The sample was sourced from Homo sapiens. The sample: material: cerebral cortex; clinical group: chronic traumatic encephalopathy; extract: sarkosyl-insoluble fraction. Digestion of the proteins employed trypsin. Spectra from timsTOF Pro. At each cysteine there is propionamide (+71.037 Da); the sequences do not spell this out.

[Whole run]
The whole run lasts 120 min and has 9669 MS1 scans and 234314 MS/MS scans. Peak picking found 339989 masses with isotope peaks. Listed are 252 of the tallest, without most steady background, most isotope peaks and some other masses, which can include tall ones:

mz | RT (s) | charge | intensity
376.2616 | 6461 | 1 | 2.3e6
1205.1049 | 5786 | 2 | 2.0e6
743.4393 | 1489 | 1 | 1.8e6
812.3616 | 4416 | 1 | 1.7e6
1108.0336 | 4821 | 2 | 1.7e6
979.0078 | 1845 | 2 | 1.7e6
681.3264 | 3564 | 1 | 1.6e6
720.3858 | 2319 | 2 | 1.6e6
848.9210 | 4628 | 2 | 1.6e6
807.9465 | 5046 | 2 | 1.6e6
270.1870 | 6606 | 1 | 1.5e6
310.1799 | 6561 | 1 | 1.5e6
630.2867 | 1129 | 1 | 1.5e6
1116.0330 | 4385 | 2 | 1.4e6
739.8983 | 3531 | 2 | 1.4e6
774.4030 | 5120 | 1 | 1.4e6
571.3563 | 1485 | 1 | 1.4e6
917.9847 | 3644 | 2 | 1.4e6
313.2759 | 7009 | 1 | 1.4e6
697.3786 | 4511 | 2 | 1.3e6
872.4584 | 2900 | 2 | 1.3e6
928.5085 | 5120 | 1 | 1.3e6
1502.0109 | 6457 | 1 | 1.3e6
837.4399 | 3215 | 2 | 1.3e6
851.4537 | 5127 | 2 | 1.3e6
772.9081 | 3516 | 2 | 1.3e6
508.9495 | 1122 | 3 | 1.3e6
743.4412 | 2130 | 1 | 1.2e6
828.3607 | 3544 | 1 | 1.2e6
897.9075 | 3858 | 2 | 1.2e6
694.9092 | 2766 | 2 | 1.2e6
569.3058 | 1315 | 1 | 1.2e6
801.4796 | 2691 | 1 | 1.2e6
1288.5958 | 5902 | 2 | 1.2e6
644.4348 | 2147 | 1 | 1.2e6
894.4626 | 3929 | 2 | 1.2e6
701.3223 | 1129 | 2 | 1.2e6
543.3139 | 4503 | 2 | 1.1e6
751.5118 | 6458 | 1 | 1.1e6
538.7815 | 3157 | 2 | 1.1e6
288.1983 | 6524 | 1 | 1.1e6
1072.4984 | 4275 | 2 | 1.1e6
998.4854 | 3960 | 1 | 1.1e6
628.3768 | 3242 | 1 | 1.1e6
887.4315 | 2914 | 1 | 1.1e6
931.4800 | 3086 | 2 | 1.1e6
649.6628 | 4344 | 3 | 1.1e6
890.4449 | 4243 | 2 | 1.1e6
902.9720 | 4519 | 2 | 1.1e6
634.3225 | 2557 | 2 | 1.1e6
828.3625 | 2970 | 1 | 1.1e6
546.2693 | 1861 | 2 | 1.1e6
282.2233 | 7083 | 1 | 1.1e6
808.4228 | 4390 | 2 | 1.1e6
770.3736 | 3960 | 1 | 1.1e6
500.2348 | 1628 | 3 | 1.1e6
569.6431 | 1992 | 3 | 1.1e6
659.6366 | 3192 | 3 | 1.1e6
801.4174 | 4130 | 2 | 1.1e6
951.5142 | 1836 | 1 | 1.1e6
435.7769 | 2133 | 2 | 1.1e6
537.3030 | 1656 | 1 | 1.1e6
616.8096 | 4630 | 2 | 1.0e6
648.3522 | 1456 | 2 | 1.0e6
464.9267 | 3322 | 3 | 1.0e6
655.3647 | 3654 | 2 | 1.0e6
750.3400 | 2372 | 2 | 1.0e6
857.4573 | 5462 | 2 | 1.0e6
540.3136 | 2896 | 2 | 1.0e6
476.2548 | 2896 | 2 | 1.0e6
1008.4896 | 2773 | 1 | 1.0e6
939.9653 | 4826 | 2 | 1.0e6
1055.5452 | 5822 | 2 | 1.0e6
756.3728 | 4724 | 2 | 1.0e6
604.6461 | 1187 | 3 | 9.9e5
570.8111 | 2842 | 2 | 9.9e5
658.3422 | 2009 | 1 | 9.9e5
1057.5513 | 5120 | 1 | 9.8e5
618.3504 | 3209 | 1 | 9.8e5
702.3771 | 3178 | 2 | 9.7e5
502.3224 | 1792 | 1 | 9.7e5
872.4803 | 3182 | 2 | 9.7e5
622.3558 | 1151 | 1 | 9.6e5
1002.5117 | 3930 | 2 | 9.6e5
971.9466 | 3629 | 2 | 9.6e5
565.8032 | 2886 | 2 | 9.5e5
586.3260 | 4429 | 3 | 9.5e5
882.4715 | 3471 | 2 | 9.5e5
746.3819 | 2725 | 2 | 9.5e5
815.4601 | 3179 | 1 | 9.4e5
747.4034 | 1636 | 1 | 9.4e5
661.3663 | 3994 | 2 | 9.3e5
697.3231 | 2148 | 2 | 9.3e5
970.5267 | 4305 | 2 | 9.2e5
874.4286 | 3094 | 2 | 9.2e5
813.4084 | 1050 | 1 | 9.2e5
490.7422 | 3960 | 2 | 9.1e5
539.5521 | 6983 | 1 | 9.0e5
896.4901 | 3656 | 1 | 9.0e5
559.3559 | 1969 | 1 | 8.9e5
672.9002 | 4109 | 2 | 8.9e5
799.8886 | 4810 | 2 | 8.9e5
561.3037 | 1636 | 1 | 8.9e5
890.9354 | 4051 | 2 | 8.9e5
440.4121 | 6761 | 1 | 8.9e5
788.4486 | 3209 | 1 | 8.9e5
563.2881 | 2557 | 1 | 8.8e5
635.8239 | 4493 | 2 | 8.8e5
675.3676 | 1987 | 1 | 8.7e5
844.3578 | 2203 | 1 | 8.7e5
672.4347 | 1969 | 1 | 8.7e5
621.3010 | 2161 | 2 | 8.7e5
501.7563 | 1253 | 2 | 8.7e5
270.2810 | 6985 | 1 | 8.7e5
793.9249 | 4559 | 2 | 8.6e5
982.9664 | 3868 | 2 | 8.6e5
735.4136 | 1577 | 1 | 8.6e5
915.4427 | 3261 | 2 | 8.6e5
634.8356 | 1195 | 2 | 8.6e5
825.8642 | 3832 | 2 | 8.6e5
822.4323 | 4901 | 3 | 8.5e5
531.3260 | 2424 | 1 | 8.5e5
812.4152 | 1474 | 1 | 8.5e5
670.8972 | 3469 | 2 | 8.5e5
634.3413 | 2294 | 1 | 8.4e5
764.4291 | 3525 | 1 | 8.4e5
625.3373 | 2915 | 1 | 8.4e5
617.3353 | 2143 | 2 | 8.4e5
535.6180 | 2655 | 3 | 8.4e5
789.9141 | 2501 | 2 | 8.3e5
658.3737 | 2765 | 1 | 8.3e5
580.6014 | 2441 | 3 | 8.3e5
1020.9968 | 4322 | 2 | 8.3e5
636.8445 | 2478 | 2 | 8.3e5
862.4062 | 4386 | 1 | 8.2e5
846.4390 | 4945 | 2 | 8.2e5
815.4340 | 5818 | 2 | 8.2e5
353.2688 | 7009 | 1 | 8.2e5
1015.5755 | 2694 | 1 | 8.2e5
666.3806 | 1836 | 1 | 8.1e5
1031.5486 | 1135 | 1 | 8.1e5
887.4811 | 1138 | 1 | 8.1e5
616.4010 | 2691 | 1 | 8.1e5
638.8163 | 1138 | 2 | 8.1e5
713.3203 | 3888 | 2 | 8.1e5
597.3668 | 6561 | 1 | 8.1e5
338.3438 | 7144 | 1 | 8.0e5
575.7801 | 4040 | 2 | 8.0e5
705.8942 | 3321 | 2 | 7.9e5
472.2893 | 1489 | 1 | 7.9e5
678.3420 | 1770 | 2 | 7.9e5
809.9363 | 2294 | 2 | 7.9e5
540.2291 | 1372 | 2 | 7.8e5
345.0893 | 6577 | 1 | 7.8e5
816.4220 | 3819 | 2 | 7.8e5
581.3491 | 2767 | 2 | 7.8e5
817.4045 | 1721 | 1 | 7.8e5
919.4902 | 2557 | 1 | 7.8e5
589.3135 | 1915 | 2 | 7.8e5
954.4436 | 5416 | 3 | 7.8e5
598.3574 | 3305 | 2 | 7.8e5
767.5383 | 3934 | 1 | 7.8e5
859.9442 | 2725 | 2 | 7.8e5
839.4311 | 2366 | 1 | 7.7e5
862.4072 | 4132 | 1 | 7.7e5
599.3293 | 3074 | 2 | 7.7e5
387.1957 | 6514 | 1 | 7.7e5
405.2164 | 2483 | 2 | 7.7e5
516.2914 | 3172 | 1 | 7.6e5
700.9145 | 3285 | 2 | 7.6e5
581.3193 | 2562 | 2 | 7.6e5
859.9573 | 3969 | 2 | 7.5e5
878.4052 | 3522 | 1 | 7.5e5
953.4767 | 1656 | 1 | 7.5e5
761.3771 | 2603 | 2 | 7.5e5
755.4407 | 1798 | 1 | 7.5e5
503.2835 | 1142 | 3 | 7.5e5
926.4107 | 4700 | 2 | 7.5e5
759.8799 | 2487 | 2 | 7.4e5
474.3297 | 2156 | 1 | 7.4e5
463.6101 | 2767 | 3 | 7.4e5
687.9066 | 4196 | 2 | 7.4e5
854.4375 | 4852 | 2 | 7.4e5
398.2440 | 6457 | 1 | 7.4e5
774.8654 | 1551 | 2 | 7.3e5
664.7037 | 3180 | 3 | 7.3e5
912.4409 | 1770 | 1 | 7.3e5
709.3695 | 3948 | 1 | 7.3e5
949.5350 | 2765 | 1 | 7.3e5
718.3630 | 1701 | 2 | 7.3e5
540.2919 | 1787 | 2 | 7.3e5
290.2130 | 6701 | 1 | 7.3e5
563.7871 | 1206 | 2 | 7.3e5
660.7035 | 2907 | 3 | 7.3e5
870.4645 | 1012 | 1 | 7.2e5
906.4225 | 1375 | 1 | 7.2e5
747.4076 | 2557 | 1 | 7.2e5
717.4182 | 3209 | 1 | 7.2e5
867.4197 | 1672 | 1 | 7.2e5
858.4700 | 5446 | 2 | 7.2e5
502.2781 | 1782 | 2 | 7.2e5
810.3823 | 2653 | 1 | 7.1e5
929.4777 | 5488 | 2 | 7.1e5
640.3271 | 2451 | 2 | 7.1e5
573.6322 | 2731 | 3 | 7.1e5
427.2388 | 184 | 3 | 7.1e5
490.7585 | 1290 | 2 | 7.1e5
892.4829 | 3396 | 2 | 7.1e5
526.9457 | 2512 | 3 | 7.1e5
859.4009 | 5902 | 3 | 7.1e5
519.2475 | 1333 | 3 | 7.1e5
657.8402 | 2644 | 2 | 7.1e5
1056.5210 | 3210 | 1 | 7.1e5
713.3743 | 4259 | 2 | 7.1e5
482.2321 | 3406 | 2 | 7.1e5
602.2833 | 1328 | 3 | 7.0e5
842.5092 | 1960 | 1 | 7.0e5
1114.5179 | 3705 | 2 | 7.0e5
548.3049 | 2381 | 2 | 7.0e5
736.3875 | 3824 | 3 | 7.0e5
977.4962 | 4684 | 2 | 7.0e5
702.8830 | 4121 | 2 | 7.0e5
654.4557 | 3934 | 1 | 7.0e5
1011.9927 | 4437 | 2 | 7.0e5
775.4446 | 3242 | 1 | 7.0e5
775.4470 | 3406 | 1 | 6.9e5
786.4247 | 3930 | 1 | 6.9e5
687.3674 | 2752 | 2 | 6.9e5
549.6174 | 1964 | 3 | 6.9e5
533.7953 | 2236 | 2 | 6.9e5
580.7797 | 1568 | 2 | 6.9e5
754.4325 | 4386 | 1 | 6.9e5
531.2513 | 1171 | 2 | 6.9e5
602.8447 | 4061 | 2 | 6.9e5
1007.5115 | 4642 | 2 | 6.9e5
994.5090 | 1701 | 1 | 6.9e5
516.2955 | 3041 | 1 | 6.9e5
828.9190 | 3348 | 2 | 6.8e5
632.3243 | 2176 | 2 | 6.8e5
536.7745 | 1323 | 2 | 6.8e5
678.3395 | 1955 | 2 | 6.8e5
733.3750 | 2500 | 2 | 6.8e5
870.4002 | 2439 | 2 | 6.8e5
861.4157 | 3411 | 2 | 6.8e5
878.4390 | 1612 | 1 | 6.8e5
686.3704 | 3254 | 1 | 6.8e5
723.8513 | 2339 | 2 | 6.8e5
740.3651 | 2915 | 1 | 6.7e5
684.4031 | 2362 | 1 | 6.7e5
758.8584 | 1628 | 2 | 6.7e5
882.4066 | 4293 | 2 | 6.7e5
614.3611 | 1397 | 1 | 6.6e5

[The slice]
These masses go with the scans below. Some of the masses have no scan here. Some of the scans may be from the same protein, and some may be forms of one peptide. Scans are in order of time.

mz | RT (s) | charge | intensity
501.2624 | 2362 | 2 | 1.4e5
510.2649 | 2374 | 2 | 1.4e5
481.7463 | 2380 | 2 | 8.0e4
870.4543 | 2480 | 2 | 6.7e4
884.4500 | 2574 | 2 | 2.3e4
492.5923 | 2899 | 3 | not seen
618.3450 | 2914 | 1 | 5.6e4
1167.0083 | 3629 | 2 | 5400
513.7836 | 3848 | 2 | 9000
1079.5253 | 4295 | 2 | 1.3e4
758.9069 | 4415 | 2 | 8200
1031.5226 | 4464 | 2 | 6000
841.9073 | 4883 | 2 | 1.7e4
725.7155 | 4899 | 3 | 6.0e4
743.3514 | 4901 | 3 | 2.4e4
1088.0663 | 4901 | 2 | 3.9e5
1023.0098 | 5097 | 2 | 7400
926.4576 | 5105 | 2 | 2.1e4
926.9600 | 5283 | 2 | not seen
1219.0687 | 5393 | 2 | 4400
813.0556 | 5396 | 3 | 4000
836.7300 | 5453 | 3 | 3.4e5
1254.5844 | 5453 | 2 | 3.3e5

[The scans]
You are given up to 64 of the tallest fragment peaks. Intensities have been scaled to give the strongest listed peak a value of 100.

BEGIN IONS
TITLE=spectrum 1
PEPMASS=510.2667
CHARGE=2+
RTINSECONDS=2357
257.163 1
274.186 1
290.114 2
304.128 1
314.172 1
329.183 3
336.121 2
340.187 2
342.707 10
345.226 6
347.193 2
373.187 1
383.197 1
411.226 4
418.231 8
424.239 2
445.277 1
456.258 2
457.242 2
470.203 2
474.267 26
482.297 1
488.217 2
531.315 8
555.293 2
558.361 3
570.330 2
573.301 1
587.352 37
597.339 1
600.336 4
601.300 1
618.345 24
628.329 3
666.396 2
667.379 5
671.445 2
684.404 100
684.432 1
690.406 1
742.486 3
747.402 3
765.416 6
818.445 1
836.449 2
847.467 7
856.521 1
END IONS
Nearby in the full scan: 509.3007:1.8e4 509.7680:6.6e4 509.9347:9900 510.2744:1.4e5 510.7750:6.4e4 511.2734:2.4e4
What each peak is: y2+ +VR = 274.186, y3+ +A = 345.226, y4+ +E = 474.267, y5+ +L = 587.352, y6+ +P = 684.404, y6++ = 342.707, y7+ +Y = 847.467, y7++ = 424.239, b3+ +GDY = 336.121, y2-NH3+ = 257.163, y4-H2O+ = 456.258, y4-NH3+ = 457.242, y5-NH3+ = 570.330, y6-H2O+ = 666.396, y6-NH3+ = 667.379, internal-LEA = 314.172, internal-PLE = 340.187, internal-PLEA = 411.226
Potential peptides:
* GDYPLEAVR (99%)

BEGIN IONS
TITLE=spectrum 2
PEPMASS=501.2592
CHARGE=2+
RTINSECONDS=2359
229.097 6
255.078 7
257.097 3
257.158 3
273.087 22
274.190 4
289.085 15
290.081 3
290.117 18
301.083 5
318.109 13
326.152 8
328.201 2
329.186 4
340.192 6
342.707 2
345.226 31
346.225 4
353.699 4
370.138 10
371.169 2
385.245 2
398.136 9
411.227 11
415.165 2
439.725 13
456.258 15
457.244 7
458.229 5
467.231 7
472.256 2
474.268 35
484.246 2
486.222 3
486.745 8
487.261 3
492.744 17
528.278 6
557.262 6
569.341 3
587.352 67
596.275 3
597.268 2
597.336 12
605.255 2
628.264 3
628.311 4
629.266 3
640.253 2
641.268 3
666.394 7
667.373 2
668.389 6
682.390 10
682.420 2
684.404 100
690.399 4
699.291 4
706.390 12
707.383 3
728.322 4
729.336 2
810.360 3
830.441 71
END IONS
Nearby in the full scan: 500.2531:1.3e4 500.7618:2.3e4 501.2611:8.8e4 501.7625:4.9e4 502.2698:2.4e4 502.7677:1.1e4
Against scan 1, the neutral mass is about 18.01 Da lighter. Recurring here: that scan's y2+, y3+, y4+, y5+, y6+ and y6++. Shifted by that mass: that scan's b3+ to 318.109.
What each peak is: y2+ +VR = 274.190, y3+ +A = 345.226, y4+ +E = 474.268, y5+ +L = 587.352, y6+ +P = 684.404, y6++ = 342.707, b3+ +GD(-h2o)Y = 318.109, b4+ +P = 415.165, b7+ +LEA = 728.322, y2-NH3+ = 257.158, y3-NH3+ = 328.201, y4-H2O+ = 456.258, y4-NH3+ = 457.244, y5-H2O+ = 569.341, y6-H2O+ = 666.394, y6-NH3+ = 667.373, y7-NH3+ = 830.441, a3+ = 290.117, precursor-NH3++ = 492.744, internal-PLEA = 411.227
Potential peptides:
* GD(-h2o)YPLEAVR (85%)
* another sequence or form (15%)

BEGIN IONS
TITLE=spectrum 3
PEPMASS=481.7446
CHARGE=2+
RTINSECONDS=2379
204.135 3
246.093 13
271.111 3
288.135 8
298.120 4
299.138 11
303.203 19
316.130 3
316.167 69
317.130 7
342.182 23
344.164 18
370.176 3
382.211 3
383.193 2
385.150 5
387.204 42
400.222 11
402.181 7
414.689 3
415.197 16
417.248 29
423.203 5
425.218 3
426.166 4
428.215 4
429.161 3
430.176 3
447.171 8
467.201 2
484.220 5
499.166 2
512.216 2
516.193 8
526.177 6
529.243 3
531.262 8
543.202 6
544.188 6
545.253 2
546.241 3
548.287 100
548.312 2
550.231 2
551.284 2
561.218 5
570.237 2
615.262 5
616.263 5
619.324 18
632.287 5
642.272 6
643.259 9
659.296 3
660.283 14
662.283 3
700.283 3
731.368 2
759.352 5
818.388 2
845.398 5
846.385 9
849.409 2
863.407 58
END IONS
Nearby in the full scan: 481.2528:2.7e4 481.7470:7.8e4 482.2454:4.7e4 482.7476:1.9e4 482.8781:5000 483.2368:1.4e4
What each peak is: nothing assigned
Potential peptides: unassigned

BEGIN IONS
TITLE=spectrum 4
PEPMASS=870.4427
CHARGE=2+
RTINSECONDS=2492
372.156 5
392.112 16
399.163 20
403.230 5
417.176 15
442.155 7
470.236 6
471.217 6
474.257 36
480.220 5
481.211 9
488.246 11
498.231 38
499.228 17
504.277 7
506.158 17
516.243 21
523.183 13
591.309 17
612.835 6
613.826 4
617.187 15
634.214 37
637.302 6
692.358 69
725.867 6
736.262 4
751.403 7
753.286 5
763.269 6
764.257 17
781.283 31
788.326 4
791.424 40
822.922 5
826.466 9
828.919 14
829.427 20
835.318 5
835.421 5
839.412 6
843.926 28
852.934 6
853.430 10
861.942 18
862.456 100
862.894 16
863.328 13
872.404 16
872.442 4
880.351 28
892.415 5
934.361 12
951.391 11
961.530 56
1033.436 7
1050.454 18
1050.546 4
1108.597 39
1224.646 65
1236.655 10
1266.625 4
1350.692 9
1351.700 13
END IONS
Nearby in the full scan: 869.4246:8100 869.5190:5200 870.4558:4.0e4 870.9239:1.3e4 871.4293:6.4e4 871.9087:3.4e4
What each peak is: y4+ = 474.257, y8+ = 826.466, y12+ = 1224.646, y12++ = 612.835, b4+ = 417.176, b5+ +V = 516.243, b13+ = 1266.625, b4-H2O+ = 399.163, b5-H2O+ = 498.231, a5+ = 488.246, precursor-NH3++ = 861.942
Potential peptides:
* NTNSVPETAPAAIPETK (90%)

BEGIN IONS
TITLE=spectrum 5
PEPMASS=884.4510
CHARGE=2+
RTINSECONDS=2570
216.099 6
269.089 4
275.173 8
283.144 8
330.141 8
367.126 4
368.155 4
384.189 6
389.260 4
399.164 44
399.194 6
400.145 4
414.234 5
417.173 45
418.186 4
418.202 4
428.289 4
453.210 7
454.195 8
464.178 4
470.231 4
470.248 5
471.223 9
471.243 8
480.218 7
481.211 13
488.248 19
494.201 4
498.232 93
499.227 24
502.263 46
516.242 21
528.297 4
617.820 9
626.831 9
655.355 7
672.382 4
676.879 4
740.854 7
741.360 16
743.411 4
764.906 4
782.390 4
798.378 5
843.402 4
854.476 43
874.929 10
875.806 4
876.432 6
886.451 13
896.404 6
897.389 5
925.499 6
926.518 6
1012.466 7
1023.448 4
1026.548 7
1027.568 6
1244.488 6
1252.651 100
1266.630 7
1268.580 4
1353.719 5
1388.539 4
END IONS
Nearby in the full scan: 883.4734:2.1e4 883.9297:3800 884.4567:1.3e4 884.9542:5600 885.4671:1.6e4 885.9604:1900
Compared with scan 4, the neutral mass is about 28.02 Da heavier. Shared peaks include scan 4's b4+, b5+ and b13+. Shifted by that mass, divided by the ion's charge: scan 4's y12+ to 1252.651, y12++ to 626.831.
What each peak is: y9+ = 925.499, y10+ +T = 1026.548, y12+ +PE = 1252.651, y12++ = 626.831, b2+ +NT = 216.099, b3+ +N = 330.141, b4+ +S = 417.173, b5+ +V = 516.242, b13+ = 1266.630, y12-H2O++ = 617.820, b4-H2O+ = 399.164, b4-NH3+ = 400.145, b5-H2O+ = 498.232, b9-H2O+ = 896.404, b9-NH3+ = 897.389, a5+ = 488.248
Potential peptides:
* NTNSVPETAPAAIPETK(fo) (85%)
* another sequence or form (15%)

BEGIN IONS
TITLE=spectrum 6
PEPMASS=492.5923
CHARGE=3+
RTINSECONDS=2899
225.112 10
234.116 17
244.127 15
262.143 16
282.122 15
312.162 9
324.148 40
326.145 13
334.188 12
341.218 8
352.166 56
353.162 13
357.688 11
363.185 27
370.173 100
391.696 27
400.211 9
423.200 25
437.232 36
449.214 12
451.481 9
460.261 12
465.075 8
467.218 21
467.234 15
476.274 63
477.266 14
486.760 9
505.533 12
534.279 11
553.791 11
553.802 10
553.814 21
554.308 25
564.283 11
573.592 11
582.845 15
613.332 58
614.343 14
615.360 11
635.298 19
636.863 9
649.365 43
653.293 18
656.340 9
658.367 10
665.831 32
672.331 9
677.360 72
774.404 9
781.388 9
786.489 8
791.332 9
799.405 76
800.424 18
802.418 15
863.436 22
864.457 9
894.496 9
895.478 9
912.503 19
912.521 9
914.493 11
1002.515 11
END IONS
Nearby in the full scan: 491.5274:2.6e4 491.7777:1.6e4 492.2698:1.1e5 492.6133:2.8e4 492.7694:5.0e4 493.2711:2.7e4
What each peak is: y2+ +DK = 262.143, y3+ +T = 363.185, y4+ +L = 476.274, y5+ +H = 613.332, y6+ +W = 799.405, y6++ = 400.211, y7+ +I = 912.503, y9++ +PP = 553.802, b4+ = 370.173, b5+ +P = 467.218, b6+ +P = 564.283, b7+ +I = 677.360, b8+ +W = 863.436, y2-H2O+ = 244.127, y6-H2O+ = 781.388, y6-NH3++ = 391.696, y7-H2O+ = 894.496, y7-NH3+ = 895.478, y12-NH3++ = 665.831, b4-H2O+ = 352.166, b5-H2O+ = 449.214, b12-H2O++ = 656.340, a7+ = 649.365, internal-WH = 324.148, internal-IWH = 437.232
Potential peptides:
* QGT(-h2o)TPPIWHLTDK (45%)
* QGTT(-h2o)PPIWHLTDK (45%)

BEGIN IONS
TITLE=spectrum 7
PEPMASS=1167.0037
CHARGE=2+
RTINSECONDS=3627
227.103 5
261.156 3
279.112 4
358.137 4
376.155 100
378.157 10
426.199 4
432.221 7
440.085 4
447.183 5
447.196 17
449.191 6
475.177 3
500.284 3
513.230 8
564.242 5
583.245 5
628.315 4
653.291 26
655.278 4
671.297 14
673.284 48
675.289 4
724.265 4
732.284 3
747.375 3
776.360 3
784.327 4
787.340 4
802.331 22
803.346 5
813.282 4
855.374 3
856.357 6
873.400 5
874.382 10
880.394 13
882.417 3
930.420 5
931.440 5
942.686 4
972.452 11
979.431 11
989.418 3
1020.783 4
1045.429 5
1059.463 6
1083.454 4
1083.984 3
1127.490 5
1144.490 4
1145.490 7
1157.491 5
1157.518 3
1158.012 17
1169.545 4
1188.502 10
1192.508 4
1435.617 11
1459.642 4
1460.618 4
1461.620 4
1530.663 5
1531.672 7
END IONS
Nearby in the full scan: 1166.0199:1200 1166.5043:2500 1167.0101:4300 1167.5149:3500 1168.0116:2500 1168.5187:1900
What each peak is: y10+ = 1188.502, b8+ = 873.400, b10+ +DR = 1144.490, b13+ +FPA = 1459.642, b8-H2O+ = 855.374, b8-NH3+ = 856.357, b10-NH3+ = 1127.490, b10-NH3++ = 564.242, precursor-H2O++ = 1157.491, precursor-NH3++ = 1158.012, b10+ 13C = 1145.490
Potential peptides:
* GPNDERFGDRFPAM(ox)SDAYDR with an M+1 precursor (20%)
* GPN(deam)DERFGDRFPAM(ox)SDAYDR (10%)
* another sequence or form (70%)

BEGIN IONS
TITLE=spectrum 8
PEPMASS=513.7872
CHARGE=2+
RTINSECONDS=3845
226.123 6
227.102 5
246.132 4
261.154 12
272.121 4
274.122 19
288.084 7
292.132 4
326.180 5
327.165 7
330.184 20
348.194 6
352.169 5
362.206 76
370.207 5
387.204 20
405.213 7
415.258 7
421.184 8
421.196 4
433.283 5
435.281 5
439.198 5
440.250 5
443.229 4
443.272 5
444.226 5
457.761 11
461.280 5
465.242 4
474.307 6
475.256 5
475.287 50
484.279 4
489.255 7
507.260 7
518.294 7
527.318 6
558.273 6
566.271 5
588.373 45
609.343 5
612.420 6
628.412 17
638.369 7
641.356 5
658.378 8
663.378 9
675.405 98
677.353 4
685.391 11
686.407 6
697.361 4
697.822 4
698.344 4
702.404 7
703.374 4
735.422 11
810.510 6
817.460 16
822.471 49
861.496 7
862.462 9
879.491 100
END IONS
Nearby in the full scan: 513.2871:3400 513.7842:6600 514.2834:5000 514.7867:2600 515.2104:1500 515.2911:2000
What each peak is: y2+ +NK = 261.154, y3+ +T = 362.206, y4+ +I = 475.287, y5+ +L = 588.373, y6+ +S = 675.405, y7+ +F = 822.471, y8+ +G = 879.491, y8++ = 440.250, b3+ +FGF = 352.169, b4+ +S = 439.198, y6-NH3+ = 658.378, b4-H2O+ = 421.184, internal-FSL-H2O = 330.184, internal-FSL = 348.194, internal-GFSL = 405.213, internal-SLIT = 415.258
Potential peptides:
* FGFSLITNK (99%)

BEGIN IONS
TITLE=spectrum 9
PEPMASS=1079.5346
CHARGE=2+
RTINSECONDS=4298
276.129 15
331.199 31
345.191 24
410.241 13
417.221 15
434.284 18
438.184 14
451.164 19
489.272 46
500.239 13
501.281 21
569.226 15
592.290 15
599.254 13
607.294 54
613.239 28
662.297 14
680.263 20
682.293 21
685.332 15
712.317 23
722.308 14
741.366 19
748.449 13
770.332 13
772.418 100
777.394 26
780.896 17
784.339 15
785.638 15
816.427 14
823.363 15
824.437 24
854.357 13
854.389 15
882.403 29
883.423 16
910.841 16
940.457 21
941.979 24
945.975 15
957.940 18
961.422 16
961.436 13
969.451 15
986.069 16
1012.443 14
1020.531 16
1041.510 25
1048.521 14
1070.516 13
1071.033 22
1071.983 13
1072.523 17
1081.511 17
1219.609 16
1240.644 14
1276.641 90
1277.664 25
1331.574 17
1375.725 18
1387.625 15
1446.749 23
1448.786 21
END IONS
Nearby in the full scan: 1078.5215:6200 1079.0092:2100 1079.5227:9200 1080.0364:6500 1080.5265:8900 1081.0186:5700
What each peak is: y3+ +PSK = 331.199, y5+ +SA = 489.272, y8+ +PSV = 772.418, y10+ +TF = 1020.531, y12+ +AQ = 1219.609, y13+ +G = 1276.641, y14+ +V = 1375.725, y15+ +A = 1446.749, y18++ +YCV = 941.979, b2+ +FQ = 276.129, b4+ +YC = 613.239, b5+ +V = 712.317, b7+ +AV = 882.403, precursor-H2O++ = 1070.516, precursor-NH3++ = 1071.033
Potential peptides:
* FQYCVAVGAQTFPSVSAPSK (99%)

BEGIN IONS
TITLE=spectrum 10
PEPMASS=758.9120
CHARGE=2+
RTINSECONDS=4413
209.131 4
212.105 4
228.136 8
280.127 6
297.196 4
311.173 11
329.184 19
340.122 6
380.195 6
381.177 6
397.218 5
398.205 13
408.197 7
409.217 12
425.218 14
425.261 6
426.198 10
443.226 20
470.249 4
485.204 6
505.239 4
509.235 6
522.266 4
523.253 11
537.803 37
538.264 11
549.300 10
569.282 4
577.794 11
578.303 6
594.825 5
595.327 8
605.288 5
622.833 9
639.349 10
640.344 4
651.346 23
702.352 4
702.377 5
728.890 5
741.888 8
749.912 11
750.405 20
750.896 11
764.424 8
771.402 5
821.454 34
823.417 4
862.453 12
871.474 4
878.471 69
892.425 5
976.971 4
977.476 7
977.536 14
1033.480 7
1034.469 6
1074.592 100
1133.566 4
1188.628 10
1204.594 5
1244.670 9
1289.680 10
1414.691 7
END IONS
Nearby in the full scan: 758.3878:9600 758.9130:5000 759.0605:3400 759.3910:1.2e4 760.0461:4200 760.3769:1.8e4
What each peak is: y3+ +YAR = 409.217, y4+ +E = 538.264, y5+ +L = 651.346, y6+ +L = 764.424, y7+ +G = 821.454, y8+ +G = 878.471, y9+ +V = 977.536, y10+ +P = 1074.592, y10++ = 537.803, y11+ +N = 1188.628, y11++ = 594.825, y12+ +T = 1289.680, y13++ +N = 702.377, b2+ +LN = 228.136, b3+ +T = 329.184, b4+ +N = 443.226, b6+ +PV = 639.349, b3-H2O+ = 311.173, b4-H2O+ = 425.218, b4-NH3+ = 426.198, b5-H2O+ = 522.266, b5-NH3+ = 523.253, precursor-H2O++ = 749.912, precursor-NH3++ = 750.405, internal-NP = 212.105
Potential peptides:
* LNTNPVGGLLEYAR (99%)

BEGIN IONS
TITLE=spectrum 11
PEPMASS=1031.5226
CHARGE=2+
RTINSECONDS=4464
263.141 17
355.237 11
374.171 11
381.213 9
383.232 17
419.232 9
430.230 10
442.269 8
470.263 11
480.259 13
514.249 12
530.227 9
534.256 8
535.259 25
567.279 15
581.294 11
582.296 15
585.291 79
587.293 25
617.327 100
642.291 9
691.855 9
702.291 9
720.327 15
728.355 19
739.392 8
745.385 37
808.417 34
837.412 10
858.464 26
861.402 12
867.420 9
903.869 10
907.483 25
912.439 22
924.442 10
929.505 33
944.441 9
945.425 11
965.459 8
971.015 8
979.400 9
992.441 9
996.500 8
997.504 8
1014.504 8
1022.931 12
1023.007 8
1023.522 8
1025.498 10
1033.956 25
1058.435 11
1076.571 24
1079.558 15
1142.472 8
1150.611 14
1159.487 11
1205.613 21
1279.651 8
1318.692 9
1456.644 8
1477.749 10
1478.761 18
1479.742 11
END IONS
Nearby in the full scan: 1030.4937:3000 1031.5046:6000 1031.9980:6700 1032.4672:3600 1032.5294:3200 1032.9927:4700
What each peak is: y3+ +SFK = 381.213, y5+ +EA = 581.294, y8+ +GAV = 808.417, y9+ +V = 907.483, y11+ +TA = 1079.558, y12+ +A = 1150.611, y13+ +E = 1279.651, y15+ +PT = 1477.749, y15++ = 739.392, b4+ = 383.232, b5+ +S = 470.263, b6+ +D = 585.291, b9+ +PTE = 912.439, b6-H2O+ = 567.279, b10-H2O+ = 965.459, a4+ = 355.237, a5+ = 442.269, precursor-NH3++ = 1023.007, internal-PITSD = 514.249
Potential peptides:
* APITSDPTEATAVGAVEASFK (99%)

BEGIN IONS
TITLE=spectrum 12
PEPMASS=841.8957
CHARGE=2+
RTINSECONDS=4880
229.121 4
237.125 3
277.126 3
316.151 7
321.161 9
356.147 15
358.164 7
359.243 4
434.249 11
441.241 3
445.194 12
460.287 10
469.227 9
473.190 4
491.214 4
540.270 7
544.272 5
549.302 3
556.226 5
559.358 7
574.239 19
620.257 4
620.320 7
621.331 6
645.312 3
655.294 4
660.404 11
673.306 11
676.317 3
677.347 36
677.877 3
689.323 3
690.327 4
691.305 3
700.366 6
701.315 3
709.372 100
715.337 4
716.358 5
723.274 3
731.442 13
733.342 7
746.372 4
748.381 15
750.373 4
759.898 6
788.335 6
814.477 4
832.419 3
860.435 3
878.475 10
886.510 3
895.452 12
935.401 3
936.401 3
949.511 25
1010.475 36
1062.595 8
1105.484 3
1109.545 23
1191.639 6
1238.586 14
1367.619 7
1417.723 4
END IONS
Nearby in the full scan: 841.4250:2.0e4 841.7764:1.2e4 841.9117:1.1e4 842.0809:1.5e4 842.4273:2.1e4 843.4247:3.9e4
What each peak is: y2+ +CK = 321.161, y3+ +L = 434.249, y4+ +W = 620.320, y5+ +G = 677.347, y6+ +A = 748.381, y7+ +F = 895.452, y8+ +D = 1010.475, y9+ +V = 1109.545, y10+ +E = 1238.586, y11+ +E = 1367.619, b3+ +SEV = 316.151, b4+ +E = 445.194, b5+ +E = 574.239, b6+ +V = 673.306, b7+ +D = 788.335, b8+ +F = 935.401, b5-H2O+ = 556.226, b6-H2O+ = 655.294, a6+ = 645.312, internal-EVE = 358.164, internal-EEVD = 473.190, b8+ 13C = 936.401
Potential peptides:
* SEVEEVDFAGWLCK (99%)
Probable co-eluting peptide: YTPEEIAM(ox)ATVTALR/2 at m/z 841.43, with y3+ = 359.243, y4+ = 460.287, b4+ = 491.214, y5+ = 559.358, b5+ = 620.257, y6+ = 660.404, y7+ = 731.442, b6+ = 733.342, y8+ = 878.475, y9+ = 949.511, y10+ = 1062.595, y11+ = 1191.639

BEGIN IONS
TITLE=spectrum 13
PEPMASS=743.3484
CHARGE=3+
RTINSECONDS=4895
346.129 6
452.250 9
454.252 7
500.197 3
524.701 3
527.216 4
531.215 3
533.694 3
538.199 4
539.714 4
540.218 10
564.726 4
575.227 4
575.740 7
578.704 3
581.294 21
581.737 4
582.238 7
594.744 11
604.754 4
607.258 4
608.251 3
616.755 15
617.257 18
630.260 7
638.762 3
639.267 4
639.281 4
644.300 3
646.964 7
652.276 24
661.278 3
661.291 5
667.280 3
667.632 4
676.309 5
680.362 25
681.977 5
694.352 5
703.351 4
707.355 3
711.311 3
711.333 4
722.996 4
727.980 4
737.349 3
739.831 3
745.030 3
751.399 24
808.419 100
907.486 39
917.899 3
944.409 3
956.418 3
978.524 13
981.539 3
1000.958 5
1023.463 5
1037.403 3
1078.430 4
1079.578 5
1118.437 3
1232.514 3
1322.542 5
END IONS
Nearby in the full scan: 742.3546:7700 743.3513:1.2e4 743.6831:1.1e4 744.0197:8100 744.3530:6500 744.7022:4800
What each peak is: y4+ = 452.250, y5+ +E = 581.294, y6+ +V = 680.362, y7+ +A = 751.399, y8+ +G = 808.419, y9+ +V = 907.486, y9++ = 454.252, y10+ +A = 978.524, y11+ +T = 1079.578, y20+++ = 681.977, b10+ = 1078.430, b12-H2O+ = 1232.514, precursor-H2O+++ = 737.349
Potential peptides:
* LAPITSDPTEATAVGAVEASFK with an iron(III) ion in place of three protons (+52.911 Da); the site is not settled (40%)
* another sequence or form (60%)

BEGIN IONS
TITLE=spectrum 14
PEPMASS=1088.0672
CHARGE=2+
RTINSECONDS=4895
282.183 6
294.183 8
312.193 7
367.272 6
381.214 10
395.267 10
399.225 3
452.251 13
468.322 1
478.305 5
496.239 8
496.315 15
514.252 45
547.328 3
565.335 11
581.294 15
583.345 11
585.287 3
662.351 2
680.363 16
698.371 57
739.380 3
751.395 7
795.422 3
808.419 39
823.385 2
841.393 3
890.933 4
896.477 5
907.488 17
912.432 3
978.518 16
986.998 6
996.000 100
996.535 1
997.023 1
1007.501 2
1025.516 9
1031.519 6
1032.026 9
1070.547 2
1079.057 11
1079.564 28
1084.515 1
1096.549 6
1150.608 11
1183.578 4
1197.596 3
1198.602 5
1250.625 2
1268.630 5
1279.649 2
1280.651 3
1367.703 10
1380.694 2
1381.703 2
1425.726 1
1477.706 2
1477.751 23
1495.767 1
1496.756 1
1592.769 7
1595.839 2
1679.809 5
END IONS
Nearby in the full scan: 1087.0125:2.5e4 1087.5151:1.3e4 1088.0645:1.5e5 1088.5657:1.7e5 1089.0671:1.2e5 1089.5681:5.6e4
Relative to scan 11, the neutral mass is about 113.09 Da heavier. Recurring here: that scan's y5+, y8+, y9+, y11+, y12+, y13+, y15+ and y15++. Moved by the same mass: scan 11's b4+ to 496.315 (b5+ here), b5+ to 583.345 (b6+ here), b6+ to 698.371 (b7+ here), b9+ to 1025.516 (b10+ here).
What each peak is: y2+ +FK = 294.183, y3+ +S = 381.214, y4+ +A = 452.251, y5+ +E = 581.294, y6+ +V = 680.363, y7+ +A = 751.395, y8+ +G = 808.419, y9+ +V = 907.488, y10+ +A = 978.518, y11+ +T = 1079.564, y12+ +A = 1150.608, y13+ +E = 1279.649, y14+ +T = 1380.694, y15+ +P = 1477.751, y15++ = 739.380, y16+ +D = 1592.769, y17+ +S = 1679.809, y18++ +T = 890.933, y20++ +PI = 996.000, y21++ +A = 1031.519, b3+ +LAP = 282.183, b4+ +I = 395.267, b5+ +T = 496.315, b6+ +S = 583.345, b7+ +D = 698.371, b8+ +P = 795.422, b9+ +T = 896.477, b10+ +E = 1025.516, b11+ +A = 1096.549, b12+ +T = 1197.596, b13+ +A = 1268.630, b14+ +V = 1367.703, b16+ +GA = 1495.767, y6-H2O+ = 662.351, y20-H2O++ = 986.998, b5-H2O+ = 478.305, b6-H2O+ = 565.335, b10-H2O+ = 1007.501, b13-H2O+ = 1250.625, a4+ = 367.272, precursor-H2O++ = 1079.057, internal-PIT = 312.193, internal-PITS = 399.225, internal-PITSD = 514.252, y21++ 13C = 1032.026, y13+ 13C = 1280.651, y14+ 13C = 1381.703
Potential peptides:
* LAPITSDPTEATAVGAVEASFK (99%)

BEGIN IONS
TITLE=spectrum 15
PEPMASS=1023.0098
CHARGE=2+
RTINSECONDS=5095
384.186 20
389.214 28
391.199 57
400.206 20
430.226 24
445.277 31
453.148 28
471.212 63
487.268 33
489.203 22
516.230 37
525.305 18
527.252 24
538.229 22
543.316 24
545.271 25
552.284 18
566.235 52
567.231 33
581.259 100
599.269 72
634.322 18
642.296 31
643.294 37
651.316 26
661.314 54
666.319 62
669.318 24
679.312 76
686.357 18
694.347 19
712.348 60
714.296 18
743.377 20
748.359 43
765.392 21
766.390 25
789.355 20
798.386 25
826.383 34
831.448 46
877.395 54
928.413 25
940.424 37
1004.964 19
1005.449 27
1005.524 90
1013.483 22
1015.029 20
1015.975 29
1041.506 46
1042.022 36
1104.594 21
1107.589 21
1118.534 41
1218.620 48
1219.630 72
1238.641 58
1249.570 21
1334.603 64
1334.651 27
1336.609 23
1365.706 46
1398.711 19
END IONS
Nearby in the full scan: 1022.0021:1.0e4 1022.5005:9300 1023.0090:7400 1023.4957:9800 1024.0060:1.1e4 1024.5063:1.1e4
What each peak is: y4+ = 445.277, y10+ = 1005.524, y11+ +V = 1104.594, y13+ +FN = 1365.706, b4+ = 566.235, b5+ +L = 679.312, b6+ +F = 826.383, b7+ +N = 940.424, a5+ = 651.316, a6+ = 798.386, internal-CDY = 453.148
Potential peptides:
* ICDYLFNVSDSSALNLAK with an M+1 precursor (90%)

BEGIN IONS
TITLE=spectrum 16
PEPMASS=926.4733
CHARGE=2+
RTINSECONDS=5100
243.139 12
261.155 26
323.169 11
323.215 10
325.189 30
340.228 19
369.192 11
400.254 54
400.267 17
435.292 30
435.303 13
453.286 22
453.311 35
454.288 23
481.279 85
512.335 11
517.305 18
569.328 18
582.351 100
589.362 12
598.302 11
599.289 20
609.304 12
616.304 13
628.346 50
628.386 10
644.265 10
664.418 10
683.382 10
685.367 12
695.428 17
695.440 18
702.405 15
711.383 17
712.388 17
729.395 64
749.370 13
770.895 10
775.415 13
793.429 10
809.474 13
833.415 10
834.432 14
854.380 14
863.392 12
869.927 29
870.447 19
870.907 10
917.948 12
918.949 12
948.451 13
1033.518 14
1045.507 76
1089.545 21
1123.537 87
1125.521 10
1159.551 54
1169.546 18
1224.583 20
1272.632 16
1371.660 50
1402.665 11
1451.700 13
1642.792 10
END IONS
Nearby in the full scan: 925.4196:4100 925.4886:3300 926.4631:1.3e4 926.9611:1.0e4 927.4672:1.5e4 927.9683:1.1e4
What each peak is: y2+ +NK = 261.155, y9+ = 1123.537, y10+ +T = 1224.583, y11+ +F = 1371.660, y15++ = 869.927, b3+ +LPN = 325.189, b5+ +GV = 481.279, b6+ +F = 628.346, b7+ +T = 729.395, b7-H2O+ = 711.383, a5+ = 453.286, precursor-NH3++ = 917.948
Potential peptides:
* LPNGVFTPDFQEFVNK (90%)

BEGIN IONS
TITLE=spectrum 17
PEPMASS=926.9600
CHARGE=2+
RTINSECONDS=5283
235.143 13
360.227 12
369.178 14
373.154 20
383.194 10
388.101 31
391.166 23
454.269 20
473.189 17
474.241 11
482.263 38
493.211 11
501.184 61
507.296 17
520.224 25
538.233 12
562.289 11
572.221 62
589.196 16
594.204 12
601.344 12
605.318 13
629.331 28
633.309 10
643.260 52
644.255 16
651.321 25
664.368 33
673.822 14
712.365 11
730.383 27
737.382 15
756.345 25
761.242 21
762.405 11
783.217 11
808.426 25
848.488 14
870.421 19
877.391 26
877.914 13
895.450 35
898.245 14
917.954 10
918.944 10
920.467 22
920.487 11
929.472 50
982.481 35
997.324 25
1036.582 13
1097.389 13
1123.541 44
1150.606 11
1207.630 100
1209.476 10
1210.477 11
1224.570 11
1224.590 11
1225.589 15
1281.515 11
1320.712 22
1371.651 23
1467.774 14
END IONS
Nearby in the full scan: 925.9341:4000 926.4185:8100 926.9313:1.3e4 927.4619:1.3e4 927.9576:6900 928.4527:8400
Compared with scan 16, this peptide measures about 0.97 Da heavier. The peaks in common include that scan's y9+, y10+ and y11+. Shifted by that mass, divided by the ion's charge: scan 16's b5+ to 482.263, b6+ to 629.331, b7+ to 730.383, y15++ to 870.421.
What each peak is: y3+ +VNK = 360.227, y4+ +F = 507.296, y9+ = 1123.541, y10+ +T = 1224.590, y11+ +F = 1371.651, y15++ = 870.421, b4+ = 383.194, b5+ +V = 482.263, b6+ +F = 629.331, b7+ +T = 730.383, b7-H2O+ = 712.365, a5+ = 454.269, precursor-H2O++ = 917.954, y10+ 13C = 1225.589
Potential peptides:
* LPN(deam)GVFTPDFQEFVNK (85%)
* another sequence or form (15%)

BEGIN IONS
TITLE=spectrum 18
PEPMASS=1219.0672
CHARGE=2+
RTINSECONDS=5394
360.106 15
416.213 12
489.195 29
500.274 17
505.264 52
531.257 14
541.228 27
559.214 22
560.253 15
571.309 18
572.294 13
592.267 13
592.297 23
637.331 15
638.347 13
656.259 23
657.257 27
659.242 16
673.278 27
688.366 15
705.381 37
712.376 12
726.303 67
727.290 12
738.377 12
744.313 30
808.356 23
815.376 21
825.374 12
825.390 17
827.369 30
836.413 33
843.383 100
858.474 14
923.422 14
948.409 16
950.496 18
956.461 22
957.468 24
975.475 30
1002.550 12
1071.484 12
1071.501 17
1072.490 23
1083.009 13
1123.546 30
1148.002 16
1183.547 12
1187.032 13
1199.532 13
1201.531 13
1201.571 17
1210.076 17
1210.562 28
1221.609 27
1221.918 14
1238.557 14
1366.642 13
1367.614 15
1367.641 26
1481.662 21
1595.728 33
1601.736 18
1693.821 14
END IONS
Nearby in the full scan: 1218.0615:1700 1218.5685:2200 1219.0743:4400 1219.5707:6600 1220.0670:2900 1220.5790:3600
What each peak is: y5+ = 505.264, y6+ +S = 592.297, y7+ +L = 705.381, y8+ +M = 836.413, y10+ +CI = 1123.546, y11+ +D = 1238.557, y13+ +GA = 1366.642, y14+ +D = 1481.662, y16+ +VL = 1693.821, y19++ +ANA = 975.475, b7+ = 673.278, b8+ +A = 744.313, b9+ +V = 843.383, b10+ +L = 956.461, b11+ +D = 1071.501, b13+ +GA = 1199.532, b16+ +DCI = 1601.736, b6-H2O+ = 541.228, b7-NH3+ = 656.259, b8-H2O+ = 726.303, b8-NH3+ = 727.290, b9-H2O+ = 825.374, precursor-H2O++ = 1210.076, precursor-NH3++ = 1210.562, b10+ 13C = 957.468
Potential peptides:
* EGSDVANAVLDGADCIMLSGETAK (99%)

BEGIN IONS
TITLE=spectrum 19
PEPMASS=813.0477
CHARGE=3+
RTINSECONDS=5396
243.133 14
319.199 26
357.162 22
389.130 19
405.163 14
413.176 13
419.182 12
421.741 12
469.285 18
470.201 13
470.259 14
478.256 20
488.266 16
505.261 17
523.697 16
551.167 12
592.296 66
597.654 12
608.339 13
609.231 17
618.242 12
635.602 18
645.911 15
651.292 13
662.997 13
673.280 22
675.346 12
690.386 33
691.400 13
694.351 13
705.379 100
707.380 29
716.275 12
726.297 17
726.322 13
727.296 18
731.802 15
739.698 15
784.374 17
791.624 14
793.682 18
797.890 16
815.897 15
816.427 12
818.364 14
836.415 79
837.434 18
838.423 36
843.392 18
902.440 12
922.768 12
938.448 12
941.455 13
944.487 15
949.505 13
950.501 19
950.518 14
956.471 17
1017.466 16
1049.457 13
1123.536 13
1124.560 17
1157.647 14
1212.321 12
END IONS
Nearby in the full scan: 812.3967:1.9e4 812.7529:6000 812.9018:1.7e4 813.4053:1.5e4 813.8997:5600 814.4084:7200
Same neutral mass as scan 18, at another charge and at about the same time. Shared peaks include scan 18's b7+, b9+, b10+, y5+, y6+, y7+, y8+ and y10+.
What each peak is: y3+ +TAK = 319.199, y5+ +GE = 505.261, y6+ +S = 592.296, y7+ +L = 705.379, y8+ +M = 836.415, y9+ +I = 949.505, y10+ +C = 1123.536, y15++ = 797.890, b4+ = 389.130, b7+ +VAN = 673.280, b9+ +AV = 843.392, b10+ +L = 956.471, b8-H2O+ = 726.297, b8-NH3+ = 727.296, b10-H2O+ = 938.448, internal-CIM = 419.182
Potential peptides:
* EGSDVANAVLDGADCIMLSGETAK (90%)

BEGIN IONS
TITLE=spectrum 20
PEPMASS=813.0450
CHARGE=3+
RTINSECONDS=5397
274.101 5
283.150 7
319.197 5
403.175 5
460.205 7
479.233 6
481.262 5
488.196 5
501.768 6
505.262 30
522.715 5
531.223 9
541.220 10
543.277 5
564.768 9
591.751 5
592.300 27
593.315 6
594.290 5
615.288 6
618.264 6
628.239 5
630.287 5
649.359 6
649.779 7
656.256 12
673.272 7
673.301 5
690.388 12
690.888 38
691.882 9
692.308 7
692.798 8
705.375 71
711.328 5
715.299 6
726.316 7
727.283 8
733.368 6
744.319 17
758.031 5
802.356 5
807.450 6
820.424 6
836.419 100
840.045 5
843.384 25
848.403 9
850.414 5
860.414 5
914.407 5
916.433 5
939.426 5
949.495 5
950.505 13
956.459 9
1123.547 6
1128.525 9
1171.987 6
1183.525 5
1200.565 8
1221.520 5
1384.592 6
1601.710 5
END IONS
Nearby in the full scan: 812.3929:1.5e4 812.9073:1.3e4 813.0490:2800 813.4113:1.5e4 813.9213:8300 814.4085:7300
The same neutral mass as scan 18, at another charge and at about the same time. Shared peaks include that scan's b9+, b10+, b16+, y5+, y6+, y7+, y8+ and y10+.
What each peak is: y3+ +TAK = 319.197, y5+ +GE = 505.262, y6+ +S = 592.300, y7+ +L = 705.375, y8+ +M = 836.419, y9+ +I = 949.495, y10+ +C = 1123.547, b3+ +EGS = 274.101, b5+ +DV = 488.196, b7+ +AN = 673.272, b8+ +A = 744.319, b9+ +V = 843.384, b10+ +L = 956.459, b12+ +DG = 1128.525, b16+ = 1601.710, b6-H2O+ = 541.220, b7-NH3+ = 656.256, b8-H2O+ = 726.316, b8-NH3+ = 727.283, b10-NH3+ = 939.426, a5+ = 460.205
Potential peptides:
* EGSDVANAVLDGADCIMLSGETAK (99%)

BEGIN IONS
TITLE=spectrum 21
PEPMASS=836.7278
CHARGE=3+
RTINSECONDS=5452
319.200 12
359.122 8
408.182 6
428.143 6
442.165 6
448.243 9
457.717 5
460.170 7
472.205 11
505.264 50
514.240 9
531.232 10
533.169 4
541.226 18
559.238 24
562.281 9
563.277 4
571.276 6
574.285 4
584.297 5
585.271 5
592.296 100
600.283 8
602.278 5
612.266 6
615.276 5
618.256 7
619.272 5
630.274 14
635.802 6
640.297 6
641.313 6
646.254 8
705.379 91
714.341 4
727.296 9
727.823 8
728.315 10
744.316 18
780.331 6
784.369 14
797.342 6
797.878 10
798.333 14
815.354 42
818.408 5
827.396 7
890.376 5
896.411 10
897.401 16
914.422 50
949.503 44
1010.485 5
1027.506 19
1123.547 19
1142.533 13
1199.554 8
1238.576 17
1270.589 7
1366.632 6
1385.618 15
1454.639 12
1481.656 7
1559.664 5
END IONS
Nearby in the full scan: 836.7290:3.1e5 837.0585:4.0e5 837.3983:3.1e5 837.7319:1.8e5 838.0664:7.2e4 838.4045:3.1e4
Relative to scan 19, this peptide measures about 71.04 Da heavier. The peaks in common include scan 19's y3+, y5+, y6+, y7+, y9+, y10+ and y15++. Shifted by that mass: that scan's b4+ to 460.170 (b5+ here), b7+ to 744.316 (b8+ here), b9+ to 914.422 (b10+ here), b10+ to 1027.506 (b11+ here).
What each peak is: y3+ +TAK = 319.200, y4+ +E = 448.243, y5+ +G = 505.264, y6+ +S = 592.296, y7+ +L = 705.379, y9+ +IM = 949.503, y10+ +C = 1123.547, y10++ = 562.281, y11+ +D = 1238.576, y13+ +GA = 1366.632, y14+ +D = 1481.656, y15++ +L = 797.878, b5+ = 460.170, b6+ +V = 559.238, b7+ +A = 630.274, b8+ +N = 744.316, b9+ +A = 815.354, b10+ +V = 914.422, b11+ +L = 1027.506, b12+ +D = 1142.533, b13+ +G = 1199.554, b14+ +A = 1270.589, b15+ +D = 1385.618, b16+ +C = 1559.664, y6-H2O+ = 574.285, y8-H2O+ = 818.408, b6-H2O+ = 541.226, b7-H2O+ = 612.266, b8-NH3+ = 727.296, b9-H2O+ = 797.342, b9-NH3+ = 798.333, b10-H2O+ = 896.411, b10-NH3+ = 897.401, b11-NH3+ = 1010.485, a7+ = 602.278, internal-DGAD = 359.122
Potential peptides:
* AEGSDVANAVLDGADCIMLSGETAK (99%)

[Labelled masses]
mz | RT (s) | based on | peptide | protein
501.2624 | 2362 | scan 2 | GD(-h2o)YPLEAVR | PKM
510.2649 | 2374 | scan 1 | GDYPLEAVR | PKM
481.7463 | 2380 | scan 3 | unassigned | -
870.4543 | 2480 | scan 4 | NTNSVPETAPAAIPETK | ADAR
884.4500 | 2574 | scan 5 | NTNSVPETAPAAIPETK(fo) | ADAR
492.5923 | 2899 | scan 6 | QGT(-h2o)TPPIWHLTDK (site uncertain) | ADAR
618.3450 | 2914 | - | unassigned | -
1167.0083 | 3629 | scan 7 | GPNDERFGDRFPAM(ox)SDAYDR with an M+1 precursor (only a guess) | PNP, if the peptide is right
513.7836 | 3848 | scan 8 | FGFSLITNK | PNP
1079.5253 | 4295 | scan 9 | FQYCVAVGAQTFPSVSAPSK | ADAR
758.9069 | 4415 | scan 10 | LNTNPVGGLLEYAR | ADAR
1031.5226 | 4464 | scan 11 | APITSDPTEATAVGAVEASFK | PKM
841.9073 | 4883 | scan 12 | SEVEEVDFAGWLCK | MAP2K2
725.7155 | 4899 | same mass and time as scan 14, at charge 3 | LAPITSDPTEATAVGAVEASFK | PKM
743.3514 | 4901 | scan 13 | LAPITSDPTEATAVGAVEASFK with an iron(III) ion in place of three protons (+52.911 Da) (unlocalised) (only a guess) | PKM, if the peptide is right
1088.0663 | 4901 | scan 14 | LAPITSDPTEATAVGAVEASFK | PKM
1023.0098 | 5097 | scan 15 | ICDYLFNVSDSSALNLAK with an M+1 precursor | ADAR
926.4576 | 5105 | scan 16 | LPNGVFTPDFQEFVNK | MAP2K2
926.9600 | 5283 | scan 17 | LPN(deam)GVFTPDFQEFVNK | MAP2K2
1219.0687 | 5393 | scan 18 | EGSDVANAVLDGADCIMLSGETAK | PKM
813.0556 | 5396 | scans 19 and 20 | EGSDVANAVLDGADCIMLSGETAK | PKM
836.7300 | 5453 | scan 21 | AEGSDVANAVLDGADCIMLSGETAK | PKM
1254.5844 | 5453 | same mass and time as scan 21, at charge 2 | AEGSDVANAVLDGADCIMLSGETAK | PKM

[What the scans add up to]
- Scans 1, 2, 11, 14, 18, 19, 20 and 21: 5 peptides of Pyruvate kinase PKM (PKM, P14618). These scans cover residues 343-376 and 401-422 of its 531 residues. Scan 13 may belong here too.
- Scans 4, 5, 6, 9, 10 and 15: 5 peptides of Double-stranded RNA-specific adenosine deaminase (ADAR, P55265). These scans cover residues 303-320, 346-358, 368-384, 646-665 and 723-736 of its 1226 residues.
- Scans 12, 16 and 17: 2 peptides of Dual specificity mitogen-activated protein kinase kinase 2 (MAP2K2, P36507). These scans cover residues 333-348 and 372-385 of its 400 residues.